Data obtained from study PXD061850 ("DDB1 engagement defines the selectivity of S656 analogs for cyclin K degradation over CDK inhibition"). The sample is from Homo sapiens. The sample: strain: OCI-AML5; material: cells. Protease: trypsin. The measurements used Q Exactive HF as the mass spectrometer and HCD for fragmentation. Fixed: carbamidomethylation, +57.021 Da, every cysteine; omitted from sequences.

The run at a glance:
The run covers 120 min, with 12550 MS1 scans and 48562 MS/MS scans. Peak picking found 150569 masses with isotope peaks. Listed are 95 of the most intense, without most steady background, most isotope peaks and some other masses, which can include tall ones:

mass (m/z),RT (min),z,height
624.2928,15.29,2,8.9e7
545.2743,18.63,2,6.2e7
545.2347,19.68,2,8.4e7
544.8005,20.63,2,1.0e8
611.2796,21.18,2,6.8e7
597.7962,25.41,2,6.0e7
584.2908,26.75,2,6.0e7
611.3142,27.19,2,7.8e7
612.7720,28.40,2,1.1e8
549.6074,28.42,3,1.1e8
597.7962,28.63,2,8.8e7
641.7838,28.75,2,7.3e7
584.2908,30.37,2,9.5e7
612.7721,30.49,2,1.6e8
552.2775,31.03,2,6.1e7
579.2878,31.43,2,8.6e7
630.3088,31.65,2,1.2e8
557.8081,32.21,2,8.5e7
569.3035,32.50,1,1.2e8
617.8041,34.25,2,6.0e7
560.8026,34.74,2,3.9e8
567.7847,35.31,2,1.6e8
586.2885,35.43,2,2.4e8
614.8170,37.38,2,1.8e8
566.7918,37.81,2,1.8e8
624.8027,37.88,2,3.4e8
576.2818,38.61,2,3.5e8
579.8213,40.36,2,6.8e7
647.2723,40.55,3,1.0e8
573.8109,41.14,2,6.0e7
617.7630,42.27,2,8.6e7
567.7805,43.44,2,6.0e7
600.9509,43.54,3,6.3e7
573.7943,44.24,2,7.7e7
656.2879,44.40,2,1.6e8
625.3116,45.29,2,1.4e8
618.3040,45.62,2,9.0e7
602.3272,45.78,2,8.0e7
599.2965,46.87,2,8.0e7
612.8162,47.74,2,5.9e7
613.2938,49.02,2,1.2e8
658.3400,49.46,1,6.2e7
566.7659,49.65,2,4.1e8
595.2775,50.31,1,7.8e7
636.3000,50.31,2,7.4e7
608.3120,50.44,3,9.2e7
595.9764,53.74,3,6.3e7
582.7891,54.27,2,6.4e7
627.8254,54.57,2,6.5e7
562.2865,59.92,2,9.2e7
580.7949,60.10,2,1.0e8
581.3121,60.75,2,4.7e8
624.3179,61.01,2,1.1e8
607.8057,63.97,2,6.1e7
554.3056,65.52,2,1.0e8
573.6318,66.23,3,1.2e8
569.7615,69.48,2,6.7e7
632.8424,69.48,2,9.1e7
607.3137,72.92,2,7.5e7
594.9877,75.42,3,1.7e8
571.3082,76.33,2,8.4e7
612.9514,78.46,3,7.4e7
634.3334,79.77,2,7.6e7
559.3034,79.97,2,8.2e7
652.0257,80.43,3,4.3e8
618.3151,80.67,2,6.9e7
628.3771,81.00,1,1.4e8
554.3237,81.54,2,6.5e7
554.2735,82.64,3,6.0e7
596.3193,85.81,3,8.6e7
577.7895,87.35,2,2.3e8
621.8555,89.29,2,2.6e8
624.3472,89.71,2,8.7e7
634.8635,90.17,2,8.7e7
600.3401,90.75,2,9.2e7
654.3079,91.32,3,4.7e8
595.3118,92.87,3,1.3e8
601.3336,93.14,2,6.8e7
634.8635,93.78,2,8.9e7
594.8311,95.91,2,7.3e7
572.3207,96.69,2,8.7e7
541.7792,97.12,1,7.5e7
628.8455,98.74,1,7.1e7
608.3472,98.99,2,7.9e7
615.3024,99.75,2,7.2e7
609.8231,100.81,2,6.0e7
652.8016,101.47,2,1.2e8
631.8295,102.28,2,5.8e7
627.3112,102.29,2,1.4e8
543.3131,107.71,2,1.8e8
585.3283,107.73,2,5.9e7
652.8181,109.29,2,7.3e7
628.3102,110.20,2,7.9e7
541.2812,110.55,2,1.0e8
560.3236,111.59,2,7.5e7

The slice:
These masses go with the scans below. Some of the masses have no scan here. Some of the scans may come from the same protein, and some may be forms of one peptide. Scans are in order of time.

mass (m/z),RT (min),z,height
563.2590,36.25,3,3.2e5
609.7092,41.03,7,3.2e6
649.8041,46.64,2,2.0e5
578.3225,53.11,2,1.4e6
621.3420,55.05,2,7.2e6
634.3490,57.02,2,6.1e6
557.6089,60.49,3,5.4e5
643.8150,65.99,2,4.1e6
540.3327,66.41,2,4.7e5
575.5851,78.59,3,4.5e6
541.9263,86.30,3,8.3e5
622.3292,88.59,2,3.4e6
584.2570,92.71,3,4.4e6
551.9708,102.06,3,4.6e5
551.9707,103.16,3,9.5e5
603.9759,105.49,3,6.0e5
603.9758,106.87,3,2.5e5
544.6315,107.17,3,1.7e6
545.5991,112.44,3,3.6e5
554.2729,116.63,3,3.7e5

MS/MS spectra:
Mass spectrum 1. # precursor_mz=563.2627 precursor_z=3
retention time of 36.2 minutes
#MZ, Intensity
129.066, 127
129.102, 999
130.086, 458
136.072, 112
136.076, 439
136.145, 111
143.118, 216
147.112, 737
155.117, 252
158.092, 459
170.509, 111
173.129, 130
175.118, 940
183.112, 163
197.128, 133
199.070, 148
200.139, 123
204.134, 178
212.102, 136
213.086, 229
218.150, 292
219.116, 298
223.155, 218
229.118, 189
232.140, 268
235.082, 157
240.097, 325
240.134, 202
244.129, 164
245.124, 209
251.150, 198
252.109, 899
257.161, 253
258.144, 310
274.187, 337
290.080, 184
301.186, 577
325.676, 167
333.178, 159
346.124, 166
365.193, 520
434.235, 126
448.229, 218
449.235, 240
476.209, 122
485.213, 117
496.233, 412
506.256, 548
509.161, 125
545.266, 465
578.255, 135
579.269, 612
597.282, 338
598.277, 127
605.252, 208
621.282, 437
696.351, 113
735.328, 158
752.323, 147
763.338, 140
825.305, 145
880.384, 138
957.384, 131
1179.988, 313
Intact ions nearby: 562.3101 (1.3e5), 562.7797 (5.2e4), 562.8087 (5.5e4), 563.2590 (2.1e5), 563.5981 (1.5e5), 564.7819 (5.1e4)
What each peak is: -
Top hit: no peptide assigned

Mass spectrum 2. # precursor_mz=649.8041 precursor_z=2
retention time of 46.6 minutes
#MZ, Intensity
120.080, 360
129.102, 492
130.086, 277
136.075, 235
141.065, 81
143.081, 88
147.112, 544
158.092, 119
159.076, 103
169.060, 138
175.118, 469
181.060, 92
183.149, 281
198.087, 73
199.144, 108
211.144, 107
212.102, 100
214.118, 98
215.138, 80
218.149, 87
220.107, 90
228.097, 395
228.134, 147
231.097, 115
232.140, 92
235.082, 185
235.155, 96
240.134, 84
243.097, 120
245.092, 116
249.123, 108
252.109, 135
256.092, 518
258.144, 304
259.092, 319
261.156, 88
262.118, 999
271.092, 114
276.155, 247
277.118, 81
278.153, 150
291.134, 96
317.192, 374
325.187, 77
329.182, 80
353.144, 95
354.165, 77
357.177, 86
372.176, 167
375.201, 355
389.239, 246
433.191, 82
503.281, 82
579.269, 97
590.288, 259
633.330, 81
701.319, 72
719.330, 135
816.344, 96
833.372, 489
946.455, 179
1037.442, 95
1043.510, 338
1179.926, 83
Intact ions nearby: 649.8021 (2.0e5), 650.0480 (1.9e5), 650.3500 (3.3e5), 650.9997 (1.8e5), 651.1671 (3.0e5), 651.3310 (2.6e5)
What each peak is:
  158.092 y_1-NH3
  175.118 y_1
  228.097 a_2
  256.092 b_2
  317.192 y_3
  325.187 internal NPL
  353.144 b_3
  357.177 internal LNE
  590.288 y_6
  701.319 y_7-H2O
  719.330 y_7
  816.344 y_8-NH3
  833.372 y_8
  946.455 y_9
  1043.510 y_10
Top hit: (+26)-DNPLNEGTDAAR, highly likely

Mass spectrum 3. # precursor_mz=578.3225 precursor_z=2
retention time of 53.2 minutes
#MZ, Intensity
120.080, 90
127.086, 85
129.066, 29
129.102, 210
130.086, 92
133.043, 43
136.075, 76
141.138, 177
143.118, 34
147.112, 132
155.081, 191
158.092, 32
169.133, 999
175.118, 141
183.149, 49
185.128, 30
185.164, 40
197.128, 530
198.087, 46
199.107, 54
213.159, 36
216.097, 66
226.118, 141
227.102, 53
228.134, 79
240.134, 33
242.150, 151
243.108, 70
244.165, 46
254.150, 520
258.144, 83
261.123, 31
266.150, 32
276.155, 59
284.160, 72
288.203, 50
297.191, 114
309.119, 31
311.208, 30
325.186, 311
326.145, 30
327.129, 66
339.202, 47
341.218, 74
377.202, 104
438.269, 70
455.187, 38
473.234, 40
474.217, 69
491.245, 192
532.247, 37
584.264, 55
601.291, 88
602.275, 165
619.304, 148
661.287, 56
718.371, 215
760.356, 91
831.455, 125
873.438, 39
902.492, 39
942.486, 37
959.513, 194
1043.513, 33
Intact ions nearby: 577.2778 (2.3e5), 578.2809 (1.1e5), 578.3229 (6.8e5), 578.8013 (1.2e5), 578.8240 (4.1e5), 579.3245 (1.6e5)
What each peak is:
  129.066 internal AG
  129.102 y_1-H2O
  130.086 y_1-NH3
  147.112 y_1
  169.133 a_2
  185.128 internal AL
  185.164 internal LV-CO
  197.128 b_2
  198.087 internal NT-H2O
  213.159 internal LV
  216.097 internal NT
  228.134 internal VQ
  242.150 internal GAL
  243.108 internal QN
  254.150 b_3
  258.144 y_2-H2O
  276.155 y_2
  297.191 a_4
  325.186 b_4
  341.218 internal LVQ
  377.202 y_3
  438.269 b_5
  473.234 y_4-H2O
  474.217 y_4-NH3
  491.245 y_4
  601.291 y_5-H2O
  602.275 y_5-NH3
  619.304 y_5
  718.371 y_6
  831.455 y_7
  902.492 y_8
  942.486 y_9-NH3
  959.513 y_9
Top hit: (+26)-VAGALVQNTEK, highly likely

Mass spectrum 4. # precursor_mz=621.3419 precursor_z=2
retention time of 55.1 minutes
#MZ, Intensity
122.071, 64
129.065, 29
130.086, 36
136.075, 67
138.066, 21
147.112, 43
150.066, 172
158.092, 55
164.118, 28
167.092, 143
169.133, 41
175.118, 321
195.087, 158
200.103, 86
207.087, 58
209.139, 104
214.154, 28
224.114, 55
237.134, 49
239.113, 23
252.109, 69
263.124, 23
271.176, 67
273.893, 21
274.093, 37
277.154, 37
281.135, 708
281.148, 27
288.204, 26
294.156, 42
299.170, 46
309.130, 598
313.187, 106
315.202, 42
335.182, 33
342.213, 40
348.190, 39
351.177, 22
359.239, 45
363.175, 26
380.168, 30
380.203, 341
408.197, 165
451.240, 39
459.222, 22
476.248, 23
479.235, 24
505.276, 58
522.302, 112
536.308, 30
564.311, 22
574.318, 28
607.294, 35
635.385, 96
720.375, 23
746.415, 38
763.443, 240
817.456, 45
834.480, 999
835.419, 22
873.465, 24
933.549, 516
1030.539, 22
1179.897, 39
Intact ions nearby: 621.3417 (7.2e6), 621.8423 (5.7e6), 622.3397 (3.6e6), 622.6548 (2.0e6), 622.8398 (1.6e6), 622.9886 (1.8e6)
What each peak is:
  136.075 Imm-Y
  158.092 y_1-NH3
  167.092 internal GH-CO
  175.118 y_1
  195.087 internal GH
  200.103 internal AQ
  209.139 internal HV-CO
  237.134 internal HV
  252.109 internal GGH
  271.176 y_2-NH3
  277.154 internal IY
  281.135 a_4
  288.204 y_2
  294.156 internal GHV
  299.170 internal VAQ
  309.130 b_4
  313.187 internal AQI
  342.213 y_3-NH3
  348.190 internal IYA
  351.177 internal GGHV
  359.239 y_3
  380.203 a_5
  408.197 b_5
  451.240 a_6
  476.248 internal AQIY
  479.235 b_6
  505.276 y_4-NH3
  522.302 y_4
  607.294 b_7
  635.385 y_5
  720.375 b_8
  746.415 y_6-NH3
  763.443 y_6
  817.456 y_7-NH3
  834.480 y_7
  933.549 y_8
Top hit: GGGHVAQIYAIR, almost certain

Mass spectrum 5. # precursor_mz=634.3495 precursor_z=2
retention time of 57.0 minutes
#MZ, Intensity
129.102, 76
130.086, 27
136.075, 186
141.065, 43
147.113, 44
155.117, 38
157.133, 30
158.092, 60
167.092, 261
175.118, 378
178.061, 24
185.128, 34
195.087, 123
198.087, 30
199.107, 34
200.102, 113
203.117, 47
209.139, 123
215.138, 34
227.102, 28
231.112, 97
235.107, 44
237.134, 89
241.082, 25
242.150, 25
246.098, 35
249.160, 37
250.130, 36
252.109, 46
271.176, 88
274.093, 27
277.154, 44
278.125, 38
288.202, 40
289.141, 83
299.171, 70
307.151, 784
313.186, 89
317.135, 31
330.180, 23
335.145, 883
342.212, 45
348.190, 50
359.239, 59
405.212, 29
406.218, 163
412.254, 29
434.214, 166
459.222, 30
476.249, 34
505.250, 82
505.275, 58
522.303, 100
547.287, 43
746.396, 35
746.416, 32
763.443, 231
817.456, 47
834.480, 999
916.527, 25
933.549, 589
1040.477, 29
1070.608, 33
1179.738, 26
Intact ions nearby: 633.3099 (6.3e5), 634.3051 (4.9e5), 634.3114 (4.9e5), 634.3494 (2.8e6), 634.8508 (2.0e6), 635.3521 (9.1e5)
Compared with scan 4, the neutral mass is about 26.02 Da heavier. Shared peaks include that scan's y_1, y_2, y_3, y_4, y_6, y_7 and y_8. Shifted by that mass: that scan's b_4 to 335.145, b_5 to 434.214, b_6 to 505.250, b_8 to 746.396.
What each peak is:
  136.075 Imm-Y
  141.065 b_2
  157.133 internal AI-CO
  158.092 y_1-NH3
  167.092 internal GH-CO
  175.118 y_1
  185.128 internal AI
  195.087 internal GH
  198.087 b_3
  200.102 internal AQ
  209.139 internal HV-CO
  235.107 internal YA
  237.134 internal HV
  242.150 internal QI
  249.160 internal IY-CO
  252.109 internal GGH
  271.176 y_2-NH3
  277.154 internal IY
  288.202 y_2
  299.171 internal VAQ
  307.151 a_4
  313.186 internal AQI
  317.135 b_4-H2O
  335.145 b_4
  342.212 y_3-NH3
  348.190 internal IYA
  359.239 y_3
  405.212 internal QIY
  406.218 a_5
  412.254 internal VAQI
  434.214 b_5
  476.249 internal AQIY
  505.250 b_6
  505.275 y_4-NH3
  522.303 y_4
  547.287 b_11^2
  746.396 b_8
  746.416 y_6-NH3
  763.443 y_6
  817.456 y_7-NH3
  834.480 y_7
  916.527 y_8-NH3
  933.549 y_8
  1070.608 y_9
Top hit: (+26)-GGGHVAQIYAIR, highly likely

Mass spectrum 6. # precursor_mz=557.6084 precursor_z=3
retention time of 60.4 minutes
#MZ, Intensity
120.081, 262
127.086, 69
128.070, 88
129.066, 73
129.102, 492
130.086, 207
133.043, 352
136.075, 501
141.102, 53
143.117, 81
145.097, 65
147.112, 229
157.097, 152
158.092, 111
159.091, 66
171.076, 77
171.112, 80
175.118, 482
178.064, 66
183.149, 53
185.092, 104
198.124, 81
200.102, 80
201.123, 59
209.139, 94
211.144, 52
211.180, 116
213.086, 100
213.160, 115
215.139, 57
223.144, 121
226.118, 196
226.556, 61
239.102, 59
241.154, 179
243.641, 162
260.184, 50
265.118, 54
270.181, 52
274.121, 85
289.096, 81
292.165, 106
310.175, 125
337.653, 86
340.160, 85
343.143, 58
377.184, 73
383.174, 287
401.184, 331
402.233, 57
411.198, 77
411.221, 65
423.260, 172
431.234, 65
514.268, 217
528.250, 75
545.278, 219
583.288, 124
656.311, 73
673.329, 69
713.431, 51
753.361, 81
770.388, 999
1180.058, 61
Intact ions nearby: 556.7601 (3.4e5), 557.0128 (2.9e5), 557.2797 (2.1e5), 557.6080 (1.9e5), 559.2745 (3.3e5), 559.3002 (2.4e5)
What each peak is:
  133.043 Imm-C(cam)
  158.092 y_1-NH3
  175.118 y_1
  213.160 a_2
  223.144 b_2-H2O
  241.154 b_2
  340.160 internal PQN
  377.184 y_7-NH3^2
  383.174 b_3-H2O
  401.184 b_3
  411.198 internal PQNA
  431.234 y_4
  514.268 b_4
  528.250 y_5-NH3
  545.278 y_5
  656.311 y_6-NH3
  673.329 y_6
  753.361 y_7-NH3
  770.388 y_7
Top hit: (+26)-ITCLCQVPQNAANR, highly likely

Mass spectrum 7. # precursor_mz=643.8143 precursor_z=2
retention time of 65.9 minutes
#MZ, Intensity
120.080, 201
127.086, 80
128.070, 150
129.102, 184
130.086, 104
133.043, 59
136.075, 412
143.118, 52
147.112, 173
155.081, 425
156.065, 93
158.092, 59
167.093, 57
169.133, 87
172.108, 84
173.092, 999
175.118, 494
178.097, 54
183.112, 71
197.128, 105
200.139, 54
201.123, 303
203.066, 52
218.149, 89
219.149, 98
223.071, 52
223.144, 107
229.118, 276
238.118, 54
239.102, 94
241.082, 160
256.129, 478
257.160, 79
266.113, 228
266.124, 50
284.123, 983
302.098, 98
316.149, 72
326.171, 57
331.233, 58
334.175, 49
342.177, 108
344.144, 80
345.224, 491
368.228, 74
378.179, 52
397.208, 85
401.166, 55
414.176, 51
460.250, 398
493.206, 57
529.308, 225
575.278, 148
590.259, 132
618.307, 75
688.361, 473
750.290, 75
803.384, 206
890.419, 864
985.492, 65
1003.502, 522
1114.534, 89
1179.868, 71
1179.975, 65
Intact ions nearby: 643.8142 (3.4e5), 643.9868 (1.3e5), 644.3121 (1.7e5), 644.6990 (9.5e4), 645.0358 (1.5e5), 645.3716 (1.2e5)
What each peak is:
  128.070 a_1
  156.065 b_1
  158.092 y_1-NH3
  175.118 y_1
  183.112 internal IS-H2O
  201.123 internal IS
  203.066 internal SD
  229.118 internal DI
  256.129 a_2
  257.160 y_2-NH3
  266.113 b_2-H2O
  284.123 b_2
  302.098 internal DDA
  316.149 internal ISD
  344.144 internal DID
  345.224 y_3
  397.208 b_3
  401.166 internal DDAV
  460.250 y_4
  575.278 y_5
  688.361 y_6
  803.384 y_7
  890.419 y_8
  985.492 y_9-H2O
  1003.502 y_9
  1114.534 y_10-NH3
Top hit: (+26)-EQISDIDDAVR, highly likely

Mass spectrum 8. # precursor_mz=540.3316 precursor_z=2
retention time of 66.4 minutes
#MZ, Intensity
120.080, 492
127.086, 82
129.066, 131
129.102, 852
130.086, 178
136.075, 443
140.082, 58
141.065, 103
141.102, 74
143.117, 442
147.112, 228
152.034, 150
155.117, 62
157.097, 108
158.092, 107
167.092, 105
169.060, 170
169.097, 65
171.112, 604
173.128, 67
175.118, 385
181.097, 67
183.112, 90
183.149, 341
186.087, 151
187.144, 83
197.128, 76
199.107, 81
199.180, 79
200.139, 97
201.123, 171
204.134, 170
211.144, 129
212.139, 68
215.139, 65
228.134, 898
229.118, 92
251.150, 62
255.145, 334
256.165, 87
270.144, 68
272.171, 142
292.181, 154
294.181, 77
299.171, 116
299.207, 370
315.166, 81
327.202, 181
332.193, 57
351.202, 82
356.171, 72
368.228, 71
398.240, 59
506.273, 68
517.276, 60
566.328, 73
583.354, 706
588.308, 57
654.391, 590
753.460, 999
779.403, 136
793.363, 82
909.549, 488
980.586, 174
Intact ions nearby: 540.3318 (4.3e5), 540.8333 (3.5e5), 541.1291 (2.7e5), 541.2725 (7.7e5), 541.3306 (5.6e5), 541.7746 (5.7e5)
What each peak is:
  129.066 internal AG
  129.102 internal GV-CO
  141.102 internal AP-CO
  143.117 a_2
  157.097 internal GV
  158.092 y_1-NH3
  169.097 internal AP
  171.112 b_2
  175.118 y_1
  181.097 internal PT-H2O
  183.149 internal LP-CO
  187.144 internal TL-CO
  197.128 internal TL-H2O
  199.107 internal PT
  200.139 a_3
  211.144 internal LP
  215.139 internal TL
  228.134 b_3
  255.145 y_2-NH3
  256.165 internal GVV
  270.144 internal APT
  272.171 y_2
  292.181 y_5^2
  299.207 a_4
  327.202 b_4
  368.228 y_3-NH3
  566.328 y_5-NH3
  583.354 y_5
  654.391 y_6
  753.460 y_7
  909.549 y_9
  980.586 y_10
Top hit: VAGVVAPTLPR, almost certain

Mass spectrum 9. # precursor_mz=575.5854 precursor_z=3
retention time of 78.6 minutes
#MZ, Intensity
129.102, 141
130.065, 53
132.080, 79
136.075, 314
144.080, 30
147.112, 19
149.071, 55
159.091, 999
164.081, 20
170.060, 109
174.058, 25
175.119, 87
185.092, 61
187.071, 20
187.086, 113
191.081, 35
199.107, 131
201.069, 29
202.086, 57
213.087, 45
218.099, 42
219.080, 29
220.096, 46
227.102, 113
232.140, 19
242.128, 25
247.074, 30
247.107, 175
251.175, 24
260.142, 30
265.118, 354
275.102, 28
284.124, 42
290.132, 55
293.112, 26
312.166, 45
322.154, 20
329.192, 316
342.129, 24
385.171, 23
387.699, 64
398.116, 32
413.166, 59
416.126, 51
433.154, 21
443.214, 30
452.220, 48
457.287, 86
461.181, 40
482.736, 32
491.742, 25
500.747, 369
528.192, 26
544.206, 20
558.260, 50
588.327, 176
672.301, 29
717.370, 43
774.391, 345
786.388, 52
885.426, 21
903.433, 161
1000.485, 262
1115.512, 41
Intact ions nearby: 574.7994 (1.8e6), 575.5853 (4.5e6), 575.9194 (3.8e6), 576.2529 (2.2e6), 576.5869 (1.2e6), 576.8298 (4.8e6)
What each peak is:
  136.075 Imm-Y
  159.091 Imm-W
  175.119 y_1
  185.092 internal DP-CO
  187.071 internal EG
  199.107 internal PE-CO
  213.087 internal DP
  219.080 internal MD-CO
  227.102 internal PE
  232.140 y_2
  247.074 internal MD
  260.142 internal MK
  265.118 a_2
  275.102 b_2-H2O
  284.124 internal PEG
  293.112 b_2
  312.166 y_3-NH3
  329.192 y_3
  342.129 internal DPE
  387.699 y_7^2
  413.166 internal PEGE
  433.154 internal WMD
  443.214 y_8-H2O^2
  452.220 y_8^2
  457.287 y_4
  461.181 b_3-H2O
  491.742 y_9-H2O^2
  500.747 y_9^2
  544.206 internal PEGEM
  558.260 y_10^2
  588.327 y_5
  672.301 internal PEGEMK
  717.370 y_6
  774.391 y_7
  885.426 y_8-H2O
  903.433 y_8
  1000.485 y_9
  1115.512 y_10
Top hit: EYWMDPEGEMKPGR, almost certain

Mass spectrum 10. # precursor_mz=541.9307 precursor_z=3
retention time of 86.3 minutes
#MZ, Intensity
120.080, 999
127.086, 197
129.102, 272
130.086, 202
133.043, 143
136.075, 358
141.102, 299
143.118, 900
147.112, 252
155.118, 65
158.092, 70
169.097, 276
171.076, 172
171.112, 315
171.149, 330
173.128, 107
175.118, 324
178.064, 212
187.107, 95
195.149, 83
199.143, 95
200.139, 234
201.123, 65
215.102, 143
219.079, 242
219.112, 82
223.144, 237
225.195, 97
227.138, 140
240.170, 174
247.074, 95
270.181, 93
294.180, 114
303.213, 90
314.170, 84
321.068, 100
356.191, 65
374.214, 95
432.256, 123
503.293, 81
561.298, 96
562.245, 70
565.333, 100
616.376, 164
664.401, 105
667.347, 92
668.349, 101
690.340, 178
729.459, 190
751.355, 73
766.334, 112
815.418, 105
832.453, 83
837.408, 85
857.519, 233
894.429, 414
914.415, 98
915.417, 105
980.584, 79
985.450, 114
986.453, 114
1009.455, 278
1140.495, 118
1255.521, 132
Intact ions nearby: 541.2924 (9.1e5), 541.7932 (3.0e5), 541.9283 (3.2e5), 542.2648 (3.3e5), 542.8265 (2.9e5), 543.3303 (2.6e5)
What each peak is:
  120.080 Imm-F
  129.102 y_1-H2O
  130.086 y_1-NH3
  143.118 a_2
  147.112 y_1
  171.112 b_2
  270.181 b_3
  303.213 y_2
  314.170 internal VVD
  432.256 y_3
  561.298 y_4
  690.340 y_5
  837.408 y_6
  894.429 y_7
  1009.455 y_8
  1140.495 y_9
  1255.521 y_10
Top hit: GLVVDMDGFEEERK, highly likely

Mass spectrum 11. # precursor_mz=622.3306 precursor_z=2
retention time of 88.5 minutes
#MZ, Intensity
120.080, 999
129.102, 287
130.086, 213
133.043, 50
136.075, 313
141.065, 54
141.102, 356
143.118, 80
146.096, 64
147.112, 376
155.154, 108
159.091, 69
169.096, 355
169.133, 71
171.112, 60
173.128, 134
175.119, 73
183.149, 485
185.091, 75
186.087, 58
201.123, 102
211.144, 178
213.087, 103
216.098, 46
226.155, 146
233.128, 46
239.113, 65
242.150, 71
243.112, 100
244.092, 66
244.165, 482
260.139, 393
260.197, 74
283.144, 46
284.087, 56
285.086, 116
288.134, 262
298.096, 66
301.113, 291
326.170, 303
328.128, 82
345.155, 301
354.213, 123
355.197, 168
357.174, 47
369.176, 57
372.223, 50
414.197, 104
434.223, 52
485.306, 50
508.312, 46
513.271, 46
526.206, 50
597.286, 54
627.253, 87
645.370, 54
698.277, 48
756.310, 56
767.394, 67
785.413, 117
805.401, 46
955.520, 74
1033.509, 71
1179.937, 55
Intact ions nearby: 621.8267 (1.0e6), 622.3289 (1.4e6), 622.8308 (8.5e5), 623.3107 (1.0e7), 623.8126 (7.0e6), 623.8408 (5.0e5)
What each peak is:
  120.080 Imm-F
  129.102 y_1-H2O
  130.086 y_1-NH3
  133.043 Imm-C(cam)
  147.112 y_1
  183.149 a_2
  211.144 b_2
  260.197 y_2
  326.170 b_3
  508.312 y_4
  526.206 internal DLCH
  645.370 y_5
  805.401 y_6
  1033.509 y_8
Top hit: (+26)-IADLCHTFIK, highly likely

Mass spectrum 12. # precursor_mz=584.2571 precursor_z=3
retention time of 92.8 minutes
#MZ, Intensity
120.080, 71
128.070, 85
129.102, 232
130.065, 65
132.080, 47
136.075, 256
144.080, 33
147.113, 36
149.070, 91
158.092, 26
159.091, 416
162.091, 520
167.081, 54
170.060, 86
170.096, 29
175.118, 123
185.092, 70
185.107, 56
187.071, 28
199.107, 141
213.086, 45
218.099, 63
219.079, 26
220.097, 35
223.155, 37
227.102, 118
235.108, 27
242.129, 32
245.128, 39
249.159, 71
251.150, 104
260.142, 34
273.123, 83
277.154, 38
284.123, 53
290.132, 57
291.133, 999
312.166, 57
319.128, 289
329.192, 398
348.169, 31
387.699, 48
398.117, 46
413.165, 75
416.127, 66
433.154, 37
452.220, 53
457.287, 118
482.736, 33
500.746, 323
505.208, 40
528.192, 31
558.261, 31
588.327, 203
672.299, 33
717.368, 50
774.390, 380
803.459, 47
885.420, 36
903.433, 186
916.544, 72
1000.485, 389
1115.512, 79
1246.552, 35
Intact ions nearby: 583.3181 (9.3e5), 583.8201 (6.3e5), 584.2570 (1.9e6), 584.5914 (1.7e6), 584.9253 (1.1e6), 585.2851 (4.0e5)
Compared with scan 9, the neutral mass is about 26.02 Da heavier. The peaks in common include scan 9's y_7, y_7^2, y_8, y_8^2, y_9, y_9^2, y_10 and y_10^2. Shifted by that mass: that scan's b_2 to 319.128.
What each peak is:
  128.070 a_1
  136.075 Imm-Y
  158.092 y_1-NH3
  159.091 Imm-W
  175.118 y_1
  185.092 internal DP-CO
  187.071 internal EG
  199.107 internal PE-CO
  213.086 internal DP
  227.102 internal PE
  260.142 internal MK
  284.123 internal PEG
  291.133 a_2
  312.166 y_3-NH3
  319.128 b_2
  329.192 y_3
  387.699 y_7^2
  413.165 internal PEGE
  433.154 internal WMD
  452.220 y_8^2
  457.287 y_4
  500.746 y_9^2
  505.208 b_3
  558.261 y_10^2
  588.327 y_5
  672.299 internal PEGEMK
  717.368 y_6
  774.390 y_7
  885.420 y_8-H2O
  903.433 y_8
  1000.485 y_9
  1115.512 y_10
  1246.552 y_11
Top hit: (+26)-EYWMDPEGEMKPGR, highly likely

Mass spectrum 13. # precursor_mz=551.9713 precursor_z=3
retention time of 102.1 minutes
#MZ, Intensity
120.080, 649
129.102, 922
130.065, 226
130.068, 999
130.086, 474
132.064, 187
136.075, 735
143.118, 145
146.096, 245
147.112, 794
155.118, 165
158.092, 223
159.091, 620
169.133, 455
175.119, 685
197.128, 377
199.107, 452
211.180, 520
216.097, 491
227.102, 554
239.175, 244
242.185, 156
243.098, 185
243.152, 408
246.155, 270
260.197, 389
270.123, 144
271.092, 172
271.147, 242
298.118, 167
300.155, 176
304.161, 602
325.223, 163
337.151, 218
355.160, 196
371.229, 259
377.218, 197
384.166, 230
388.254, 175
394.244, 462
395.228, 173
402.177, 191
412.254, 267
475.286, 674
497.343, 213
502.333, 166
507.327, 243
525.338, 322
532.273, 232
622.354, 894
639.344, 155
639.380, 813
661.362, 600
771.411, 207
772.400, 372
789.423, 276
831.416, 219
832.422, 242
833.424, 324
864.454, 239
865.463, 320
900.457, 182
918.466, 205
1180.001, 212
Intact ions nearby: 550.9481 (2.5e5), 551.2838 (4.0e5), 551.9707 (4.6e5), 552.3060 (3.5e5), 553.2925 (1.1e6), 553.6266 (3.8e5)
What each peak is:
  129.102 y_1-H2O
  130.086 y_1-NH3
  147.112 y_1
  155.118 b_1
  159.091 Imm-W
  242.185 y_2-H2O
  260.197 y_2
  325.223 b_3
  337.151 internal PEQ-H2O
  355.160 internal PEQ
  371.229 y_3-NH3
  384.166 internal QWS-H2O
  388.254 y_3
  394.244 b_4-H2O
  395.228 b_4-NH3
  402.177 internal QWS
  412.254 b_4
  475.286 y_4
  497.343 a_5
  507.327 b_5-H2O
  525.338 b_5
  622.354 b_6-NH3
  639.380 b_6
  661.362 y_5
  771.411 y_6-H2O
  772.400 y_6-NH3
  789.423 y_6
  900.457 y_7-H2O
  918.466 y_7
Top hit: (+26)-KGISLNPEQWSQLK, highly likely

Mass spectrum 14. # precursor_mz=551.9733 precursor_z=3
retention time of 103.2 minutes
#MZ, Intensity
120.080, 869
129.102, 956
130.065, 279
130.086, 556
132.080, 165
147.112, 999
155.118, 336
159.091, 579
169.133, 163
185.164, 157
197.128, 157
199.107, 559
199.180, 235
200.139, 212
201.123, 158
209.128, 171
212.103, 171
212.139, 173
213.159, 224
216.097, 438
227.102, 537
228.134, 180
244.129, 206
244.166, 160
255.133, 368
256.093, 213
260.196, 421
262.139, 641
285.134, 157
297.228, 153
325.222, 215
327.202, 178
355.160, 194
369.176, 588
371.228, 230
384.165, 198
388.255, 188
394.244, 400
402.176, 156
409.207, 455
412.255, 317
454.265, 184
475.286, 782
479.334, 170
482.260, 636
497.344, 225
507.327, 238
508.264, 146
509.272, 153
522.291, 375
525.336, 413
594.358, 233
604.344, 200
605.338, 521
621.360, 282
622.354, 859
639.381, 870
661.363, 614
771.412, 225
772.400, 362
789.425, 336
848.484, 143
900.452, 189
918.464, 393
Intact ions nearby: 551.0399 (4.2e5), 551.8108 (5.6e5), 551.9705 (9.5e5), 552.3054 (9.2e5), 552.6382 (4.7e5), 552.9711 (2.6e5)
The same precursor as scan 13. Recurring here: that scan's b_6, y_1, y_2, y_3, y_4, y_5, y_6 and y_7.
What each peak is:
  129.102 y_1-H2O
  130.086 y_1-NH3
  147.112 y_1
  155.118 b_1
  159.091 Imm-W
  199.107 internal PE-CO
  200.139 internal LN-CO
  201.123 internal IS
  212.103 internal NP
  212.139 b_2
  216.097 internal SQ
  227.102 internal PE
  228.134 internal LN
  260.196 y_2
  297.228 a_3
  325.222 b_3
  355.160 internal PEQ
  371.228 y_3-NH3
  384.165 internal QWS-H2O
  388.255 y_3
  394.244 b_4-H2O
  402.176 internal QWS
  412.255 b_4
  475.286 y_4
  497.344 a_5
  507.327 b_5-H2O
  508.264 y_8^2
  525.336 b_5
  622.354 b_6-NH3
  639.381 b_6
  661.363 y_5
  771.412 y_6-H2O
  772.400 y_6-NH3
  789.425 y_6
  900.452 y_7-H2O
  918.464 y_7
Top hit: (+26)-KGISLNPEQWSQLK, highly likely

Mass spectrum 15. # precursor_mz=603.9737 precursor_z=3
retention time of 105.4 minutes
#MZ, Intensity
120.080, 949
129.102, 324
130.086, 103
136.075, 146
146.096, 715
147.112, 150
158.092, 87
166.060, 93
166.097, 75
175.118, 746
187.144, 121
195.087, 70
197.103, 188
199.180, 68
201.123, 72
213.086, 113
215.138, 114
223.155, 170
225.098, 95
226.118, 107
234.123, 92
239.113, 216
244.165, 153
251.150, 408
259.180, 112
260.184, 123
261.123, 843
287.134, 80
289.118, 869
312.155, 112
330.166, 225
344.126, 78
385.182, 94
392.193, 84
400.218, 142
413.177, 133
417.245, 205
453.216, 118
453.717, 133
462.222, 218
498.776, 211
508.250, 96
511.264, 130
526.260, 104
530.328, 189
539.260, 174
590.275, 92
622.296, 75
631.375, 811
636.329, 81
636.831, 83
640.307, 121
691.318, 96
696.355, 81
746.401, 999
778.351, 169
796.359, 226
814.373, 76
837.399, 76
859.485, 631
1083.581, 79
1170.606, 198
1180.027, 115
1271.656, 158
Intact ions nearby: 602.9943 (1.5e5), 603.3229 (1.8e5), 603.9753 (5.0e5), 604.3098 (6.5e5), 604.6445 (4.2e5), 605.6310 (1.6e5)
What each peak is:
  120.080 Imm-F
  146.096 a_1
  158.092 y_1-NH3
  175.118 y_1
  187.144 internal TL-CO
  197.103 internal SH-CO
  215.138 internal TL
  223.155 internal LH-CO
  225.098 internal SH
  239.113 internal HT
  251.150 internal LH
  261.123 a_2
  287.134 y_2-NH3
  289.118 b_2
  312.155 internal LDT-H2O
  330.166 internal LDT
  400.218 y_3-NH3
  413.177 internal HTSS
  417.245 y_3
  498.776 y_8^2
  511.264 a_4
  530.328 y_4
  539.260 b_4
  590.275 b_10^2
  622.296 b_5-H2O
  631.375 y_5
  636.329 y_11^2
  636.831 y_11^2+i
  640.307 b_5
  746.401 y_6
  796.359 b_7-H2O
  814.373 b_7
  859.485 y_7
  1083.581 y_9
  1170.606 y_10
  1271.656 y_11
Top hit: (+26)-FDLHTSSHLDTLLER, highly likely

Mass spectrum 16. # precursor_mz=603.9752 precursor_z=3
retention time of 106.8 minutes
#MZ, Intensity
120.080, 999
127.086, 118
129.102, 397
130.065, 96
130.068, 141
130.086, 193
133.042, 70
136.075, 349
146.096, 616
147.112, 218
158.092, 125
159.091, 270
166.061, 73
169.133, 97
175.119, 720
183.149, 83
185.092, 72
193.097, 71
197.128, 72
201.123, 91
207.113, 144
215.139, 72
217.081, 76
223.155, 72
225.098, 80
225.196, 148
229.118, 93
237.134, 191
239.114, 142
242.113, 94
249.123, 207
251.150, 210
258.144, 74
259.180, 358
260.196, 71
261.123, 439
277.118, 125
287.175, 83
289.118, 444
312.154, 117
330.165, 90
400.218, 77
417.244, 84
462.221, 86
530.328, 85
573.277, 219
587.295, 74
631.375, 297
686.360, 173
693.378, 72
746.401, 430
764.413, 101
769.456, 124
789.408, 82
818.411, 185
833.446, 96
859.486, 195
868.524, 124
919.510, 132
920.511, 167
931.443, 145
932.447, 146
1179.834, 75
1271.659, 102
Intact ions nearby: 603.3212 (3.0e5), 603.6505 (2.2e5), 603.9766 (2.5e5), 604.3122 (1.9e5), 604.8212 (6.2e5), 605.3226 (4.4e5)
Same precursor as scan 15. Recurring here: scan 15's b_2, y_1, y_3, y_4, y_5, y_6, y_7 and y_11.
What each peak is:
  120.080 Imm-F
  146.096 a_1
  158.092 y_1-NH3
  175.119 y_1
  197.128 internal TL-H2O
  201.123 internal DL-CO
  215.139 internal TL
  217.081 internal DT
  223.155 internal LH-CO
  225.098 internal SH
  229.118 internal DL
  239.114 internal HT
  251.150 internal LH
  261.123 a_2
  289.118 b_2
  312.154 internal LDT-H2O
  330.165 internal LDT
  400.218 y_3-NH3
  417.244 y_3
  530.328 y_4
  631.375 y_5
  746.401 y_6
  818.411 b_14^2
  859.486 y_7
  1271.659 y_11
Top hit: (+26)-FDLHTSSHLDTLLER, highly likely

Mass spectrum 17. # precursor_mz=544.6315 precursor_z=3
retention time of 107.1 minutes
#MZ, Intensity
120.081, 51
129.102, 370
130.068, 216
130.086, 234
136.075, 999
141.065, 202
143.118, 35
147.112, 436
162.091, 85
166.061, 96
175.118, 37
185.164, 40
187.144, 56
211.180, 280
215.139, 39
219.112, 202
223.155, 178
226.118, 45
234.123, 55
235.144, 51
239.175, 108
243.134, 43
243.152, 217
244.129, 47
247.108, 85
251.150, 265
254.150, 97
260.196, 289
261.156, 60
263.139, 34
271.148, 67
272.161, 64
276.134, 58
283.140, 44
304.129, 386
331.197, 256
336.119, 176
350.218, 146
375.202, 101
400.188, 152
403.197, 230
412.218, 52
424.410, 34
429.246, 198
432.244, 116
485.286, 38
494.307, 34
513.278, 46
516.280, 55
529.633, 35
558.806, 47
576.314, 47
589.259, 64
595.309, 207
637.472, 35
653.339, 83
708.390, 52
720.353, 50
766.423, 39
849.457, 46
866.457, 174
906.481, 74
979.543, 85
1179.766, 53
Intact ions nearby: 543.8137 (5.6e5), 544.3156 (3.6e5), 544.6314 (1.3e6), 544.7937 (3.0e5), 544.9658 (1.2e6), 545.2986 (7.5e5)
What each peak is:
  129.102 y_1-H2O
  130.086 y_1-NH3
  136.075 Imm-Y
  141.065 b_2
  147.112 y_1
  187.144 internal TI-CO
  215.139 internal TI
  223.155 internal LH-CO
  235.144 internal YV-CO
  251.150 internal LH
  254.150 internal IGT-H2O
  260.196 y_2
  263.139 internal YV
  272.161 internal IGT
  276.134 a_3
  304.129 b_3
  336.119 internal YGD
  350.218 internal VLH
  375.202 a_4
  403.197 b_4
  432.244 y_4
  513.278 internal YVLH
  516.280 b_5
  558.806 y_10^2
  595.309 y_5
  653.339 b_6
  708.390 y_6
  766.423 b_7
  866.457 y_8
  906.481 b_9-H2O
  979.543 y_9
Top hit: (+26)-GGYVLHIGTIYGDLK, highly likely

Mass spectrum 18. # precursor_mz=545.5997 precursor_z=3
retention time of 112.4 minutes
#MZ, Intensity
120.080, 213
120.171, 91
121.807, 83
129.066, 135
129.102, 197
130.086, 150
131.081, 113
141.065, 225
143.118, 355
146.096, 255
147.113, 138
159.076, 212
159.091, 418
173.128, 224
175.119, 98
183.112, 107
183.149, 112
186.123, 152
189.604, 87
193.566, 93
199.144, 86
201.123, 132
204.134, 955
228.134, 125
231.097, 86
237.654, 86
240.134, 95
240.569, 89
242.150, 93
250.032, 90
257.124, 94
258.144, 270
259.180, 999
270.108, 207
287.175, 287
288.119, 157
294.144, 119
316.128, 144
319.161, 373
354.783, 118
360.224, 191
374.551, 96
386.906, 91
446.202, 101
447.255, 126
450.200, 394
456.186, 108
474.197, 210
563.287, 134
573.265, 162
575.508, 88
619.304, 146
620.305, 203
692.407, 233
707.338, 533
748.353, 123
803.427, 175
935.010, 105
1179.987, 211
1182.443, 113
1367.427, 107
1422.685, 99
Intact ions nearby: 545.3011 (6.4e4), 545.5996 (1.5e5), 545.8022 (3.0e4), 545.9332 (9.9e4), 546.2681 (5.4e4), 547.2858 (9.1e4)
What each peak is:
  129.102 y_1-H2O
  130.086 y_1-NH3
  131.081 a_2
  141.065 b_2-H2O
  147.113 y_1
  159.076 b_2
  159.091 Imm-W
  186.123 y_2-H2O
  204.134 y_2
  240.134 internal SGL-H2O
  258.144 internal SGL
  270.108 b_3-H2O
  288.119 b_3
  319.161 y_3
  446.202 a_4
  450.200 y_4
  456.186 b_4-H2O
  474.197 b_4
  563.287 y_5
  573.265 b_5
  620.305 y_6
  707.338 y_7
Top hit: ASEWVQQVSGLMDGK, almost certain

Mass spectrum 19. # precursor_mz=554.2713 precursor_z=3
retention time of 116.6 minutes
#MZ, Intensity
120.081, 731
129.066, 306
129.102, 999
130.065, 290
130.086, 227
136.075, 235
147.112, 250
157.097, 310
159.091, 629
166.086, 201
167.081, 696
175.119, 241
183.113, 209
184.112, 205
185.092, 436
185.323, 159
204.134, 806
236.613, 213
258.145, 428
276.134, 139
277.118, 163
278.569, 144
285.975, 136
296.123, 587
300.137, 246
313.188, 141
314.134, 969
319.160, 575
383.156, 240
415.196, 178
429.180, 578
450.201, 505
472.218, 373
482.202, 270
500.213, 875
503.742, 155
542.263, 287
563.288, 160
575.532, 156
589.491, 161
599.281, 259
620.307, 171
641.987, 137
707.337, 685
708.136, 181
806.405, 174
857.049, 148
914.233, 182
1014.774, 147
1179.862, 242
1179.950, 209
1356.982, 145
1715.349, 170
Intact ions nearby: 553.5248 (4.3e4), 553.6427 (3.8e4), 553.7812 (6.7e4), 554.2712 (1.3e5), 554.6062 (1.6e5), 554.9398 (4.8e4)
Compared with scan 18, this peptide measures about 26.01 Da heavier. Shared peaks include scan 18's y_1, y_2, y_3, y_4, y_5, y_6 and y_7. Moved by the same mass: scan 18's b_2 to 185.092, b_3 to 314.134, b_4 to 500.213, b_5 to 599.281.
What each peak is:
  129.102 y_1-H2O
  130.086 y_1-NH3
  147.112 y_1
  157.097 a_2
  159.091 Imm-W
  167.081 b_2-H2O
  185.092 b_2
  204.134 y_2
  258.145 internal SGL
  296.123 b_3-H2O
  314.134 b_3
  319.160 y_3
  415.196 internal EWV
  450.201 y_4
  472.218 a_4
  482.202 b_4-H2O
  500.213 b_4
  563.288 y_5
  599.281 b_5
  620.307 y_6
  707.337 y_7
  806.405 y_8
Top hit: (+26)-ASEWVQQVSGLMDGK, highly likely

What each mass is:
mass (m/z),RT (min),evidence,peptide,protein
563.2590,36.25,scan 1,no label,-
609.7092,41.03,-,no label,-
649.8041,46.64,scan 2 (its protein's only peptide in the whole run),(+26)-DNPLNEGTDAAR,SYNGR1 (rests on one peptide)
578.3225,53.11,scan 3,(+26)-VAGALVQNTEK,PPP6R1
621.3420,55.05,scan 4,GGGHVAQIYAIR,RPS16
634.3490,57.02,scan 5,(+26)-GGGHVAQIYAIR,RPS16
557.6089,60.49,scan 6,(+26)-ITCLCQVPQNAANR,AARS1
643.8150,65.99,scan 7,(+26)-EQISDIDDAVR,SUB1
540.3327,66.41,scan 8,VAGVVAPTLPR,RECQL
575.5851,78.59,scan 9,EYWMDPEGEMKPGR,SUB1
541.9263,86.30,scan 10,GLVVDMDGFEEERK,AARS1
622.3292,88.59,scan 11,(+26)-IADLCHTFIK,EIF2B1
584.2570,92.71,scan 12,(+26)-EYWMDPEGEMKPGR,SUB1
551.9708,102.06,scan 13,(+26)-KGISLNPEQWSQLK,SUB1
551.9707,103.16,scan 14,(+26)-KGISLNPEQWSQLK,SUB1
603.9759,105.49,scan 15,(+26)-FDLHTSSHLDTLLER,PPP6R1
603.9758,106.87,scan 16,(+26)-FDLHTSSHLDTLLER,PPP6R1
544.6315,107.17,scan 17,(+26)-GGYVLHIGTIYGDLK,AARS1
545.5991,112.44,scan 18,ASEWVQQVSGLMDGK,AARS1
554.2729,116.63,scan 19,(+26)-ASEWVQQVSGLMDGK,AARS1

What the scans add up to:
- Scans 3, 15 and 16: 2 peptides of Serine/threonine-protein phosphatase 6 regulatory subunit 1 (PPP6R1, Q9UPN7). These scans cover residues 5-19 and 470-480 of its 881 residues.
- Scans 6, 10, 17, 18 and 19: 4 peptides of Alanine--tRNA ligase, cytoplasmic (AARS1, P49588). These scans cover residues 433-446, 570-584, 899-912 and 916-930 of its 968 residues.
- Scans 7, 9, 12, 13 and 14: 3 peptides of Activated RNA polymerase II transcriptional coactivator p15 (SUB1, P53999). These scans cover residues 87-125 of its 127 residues.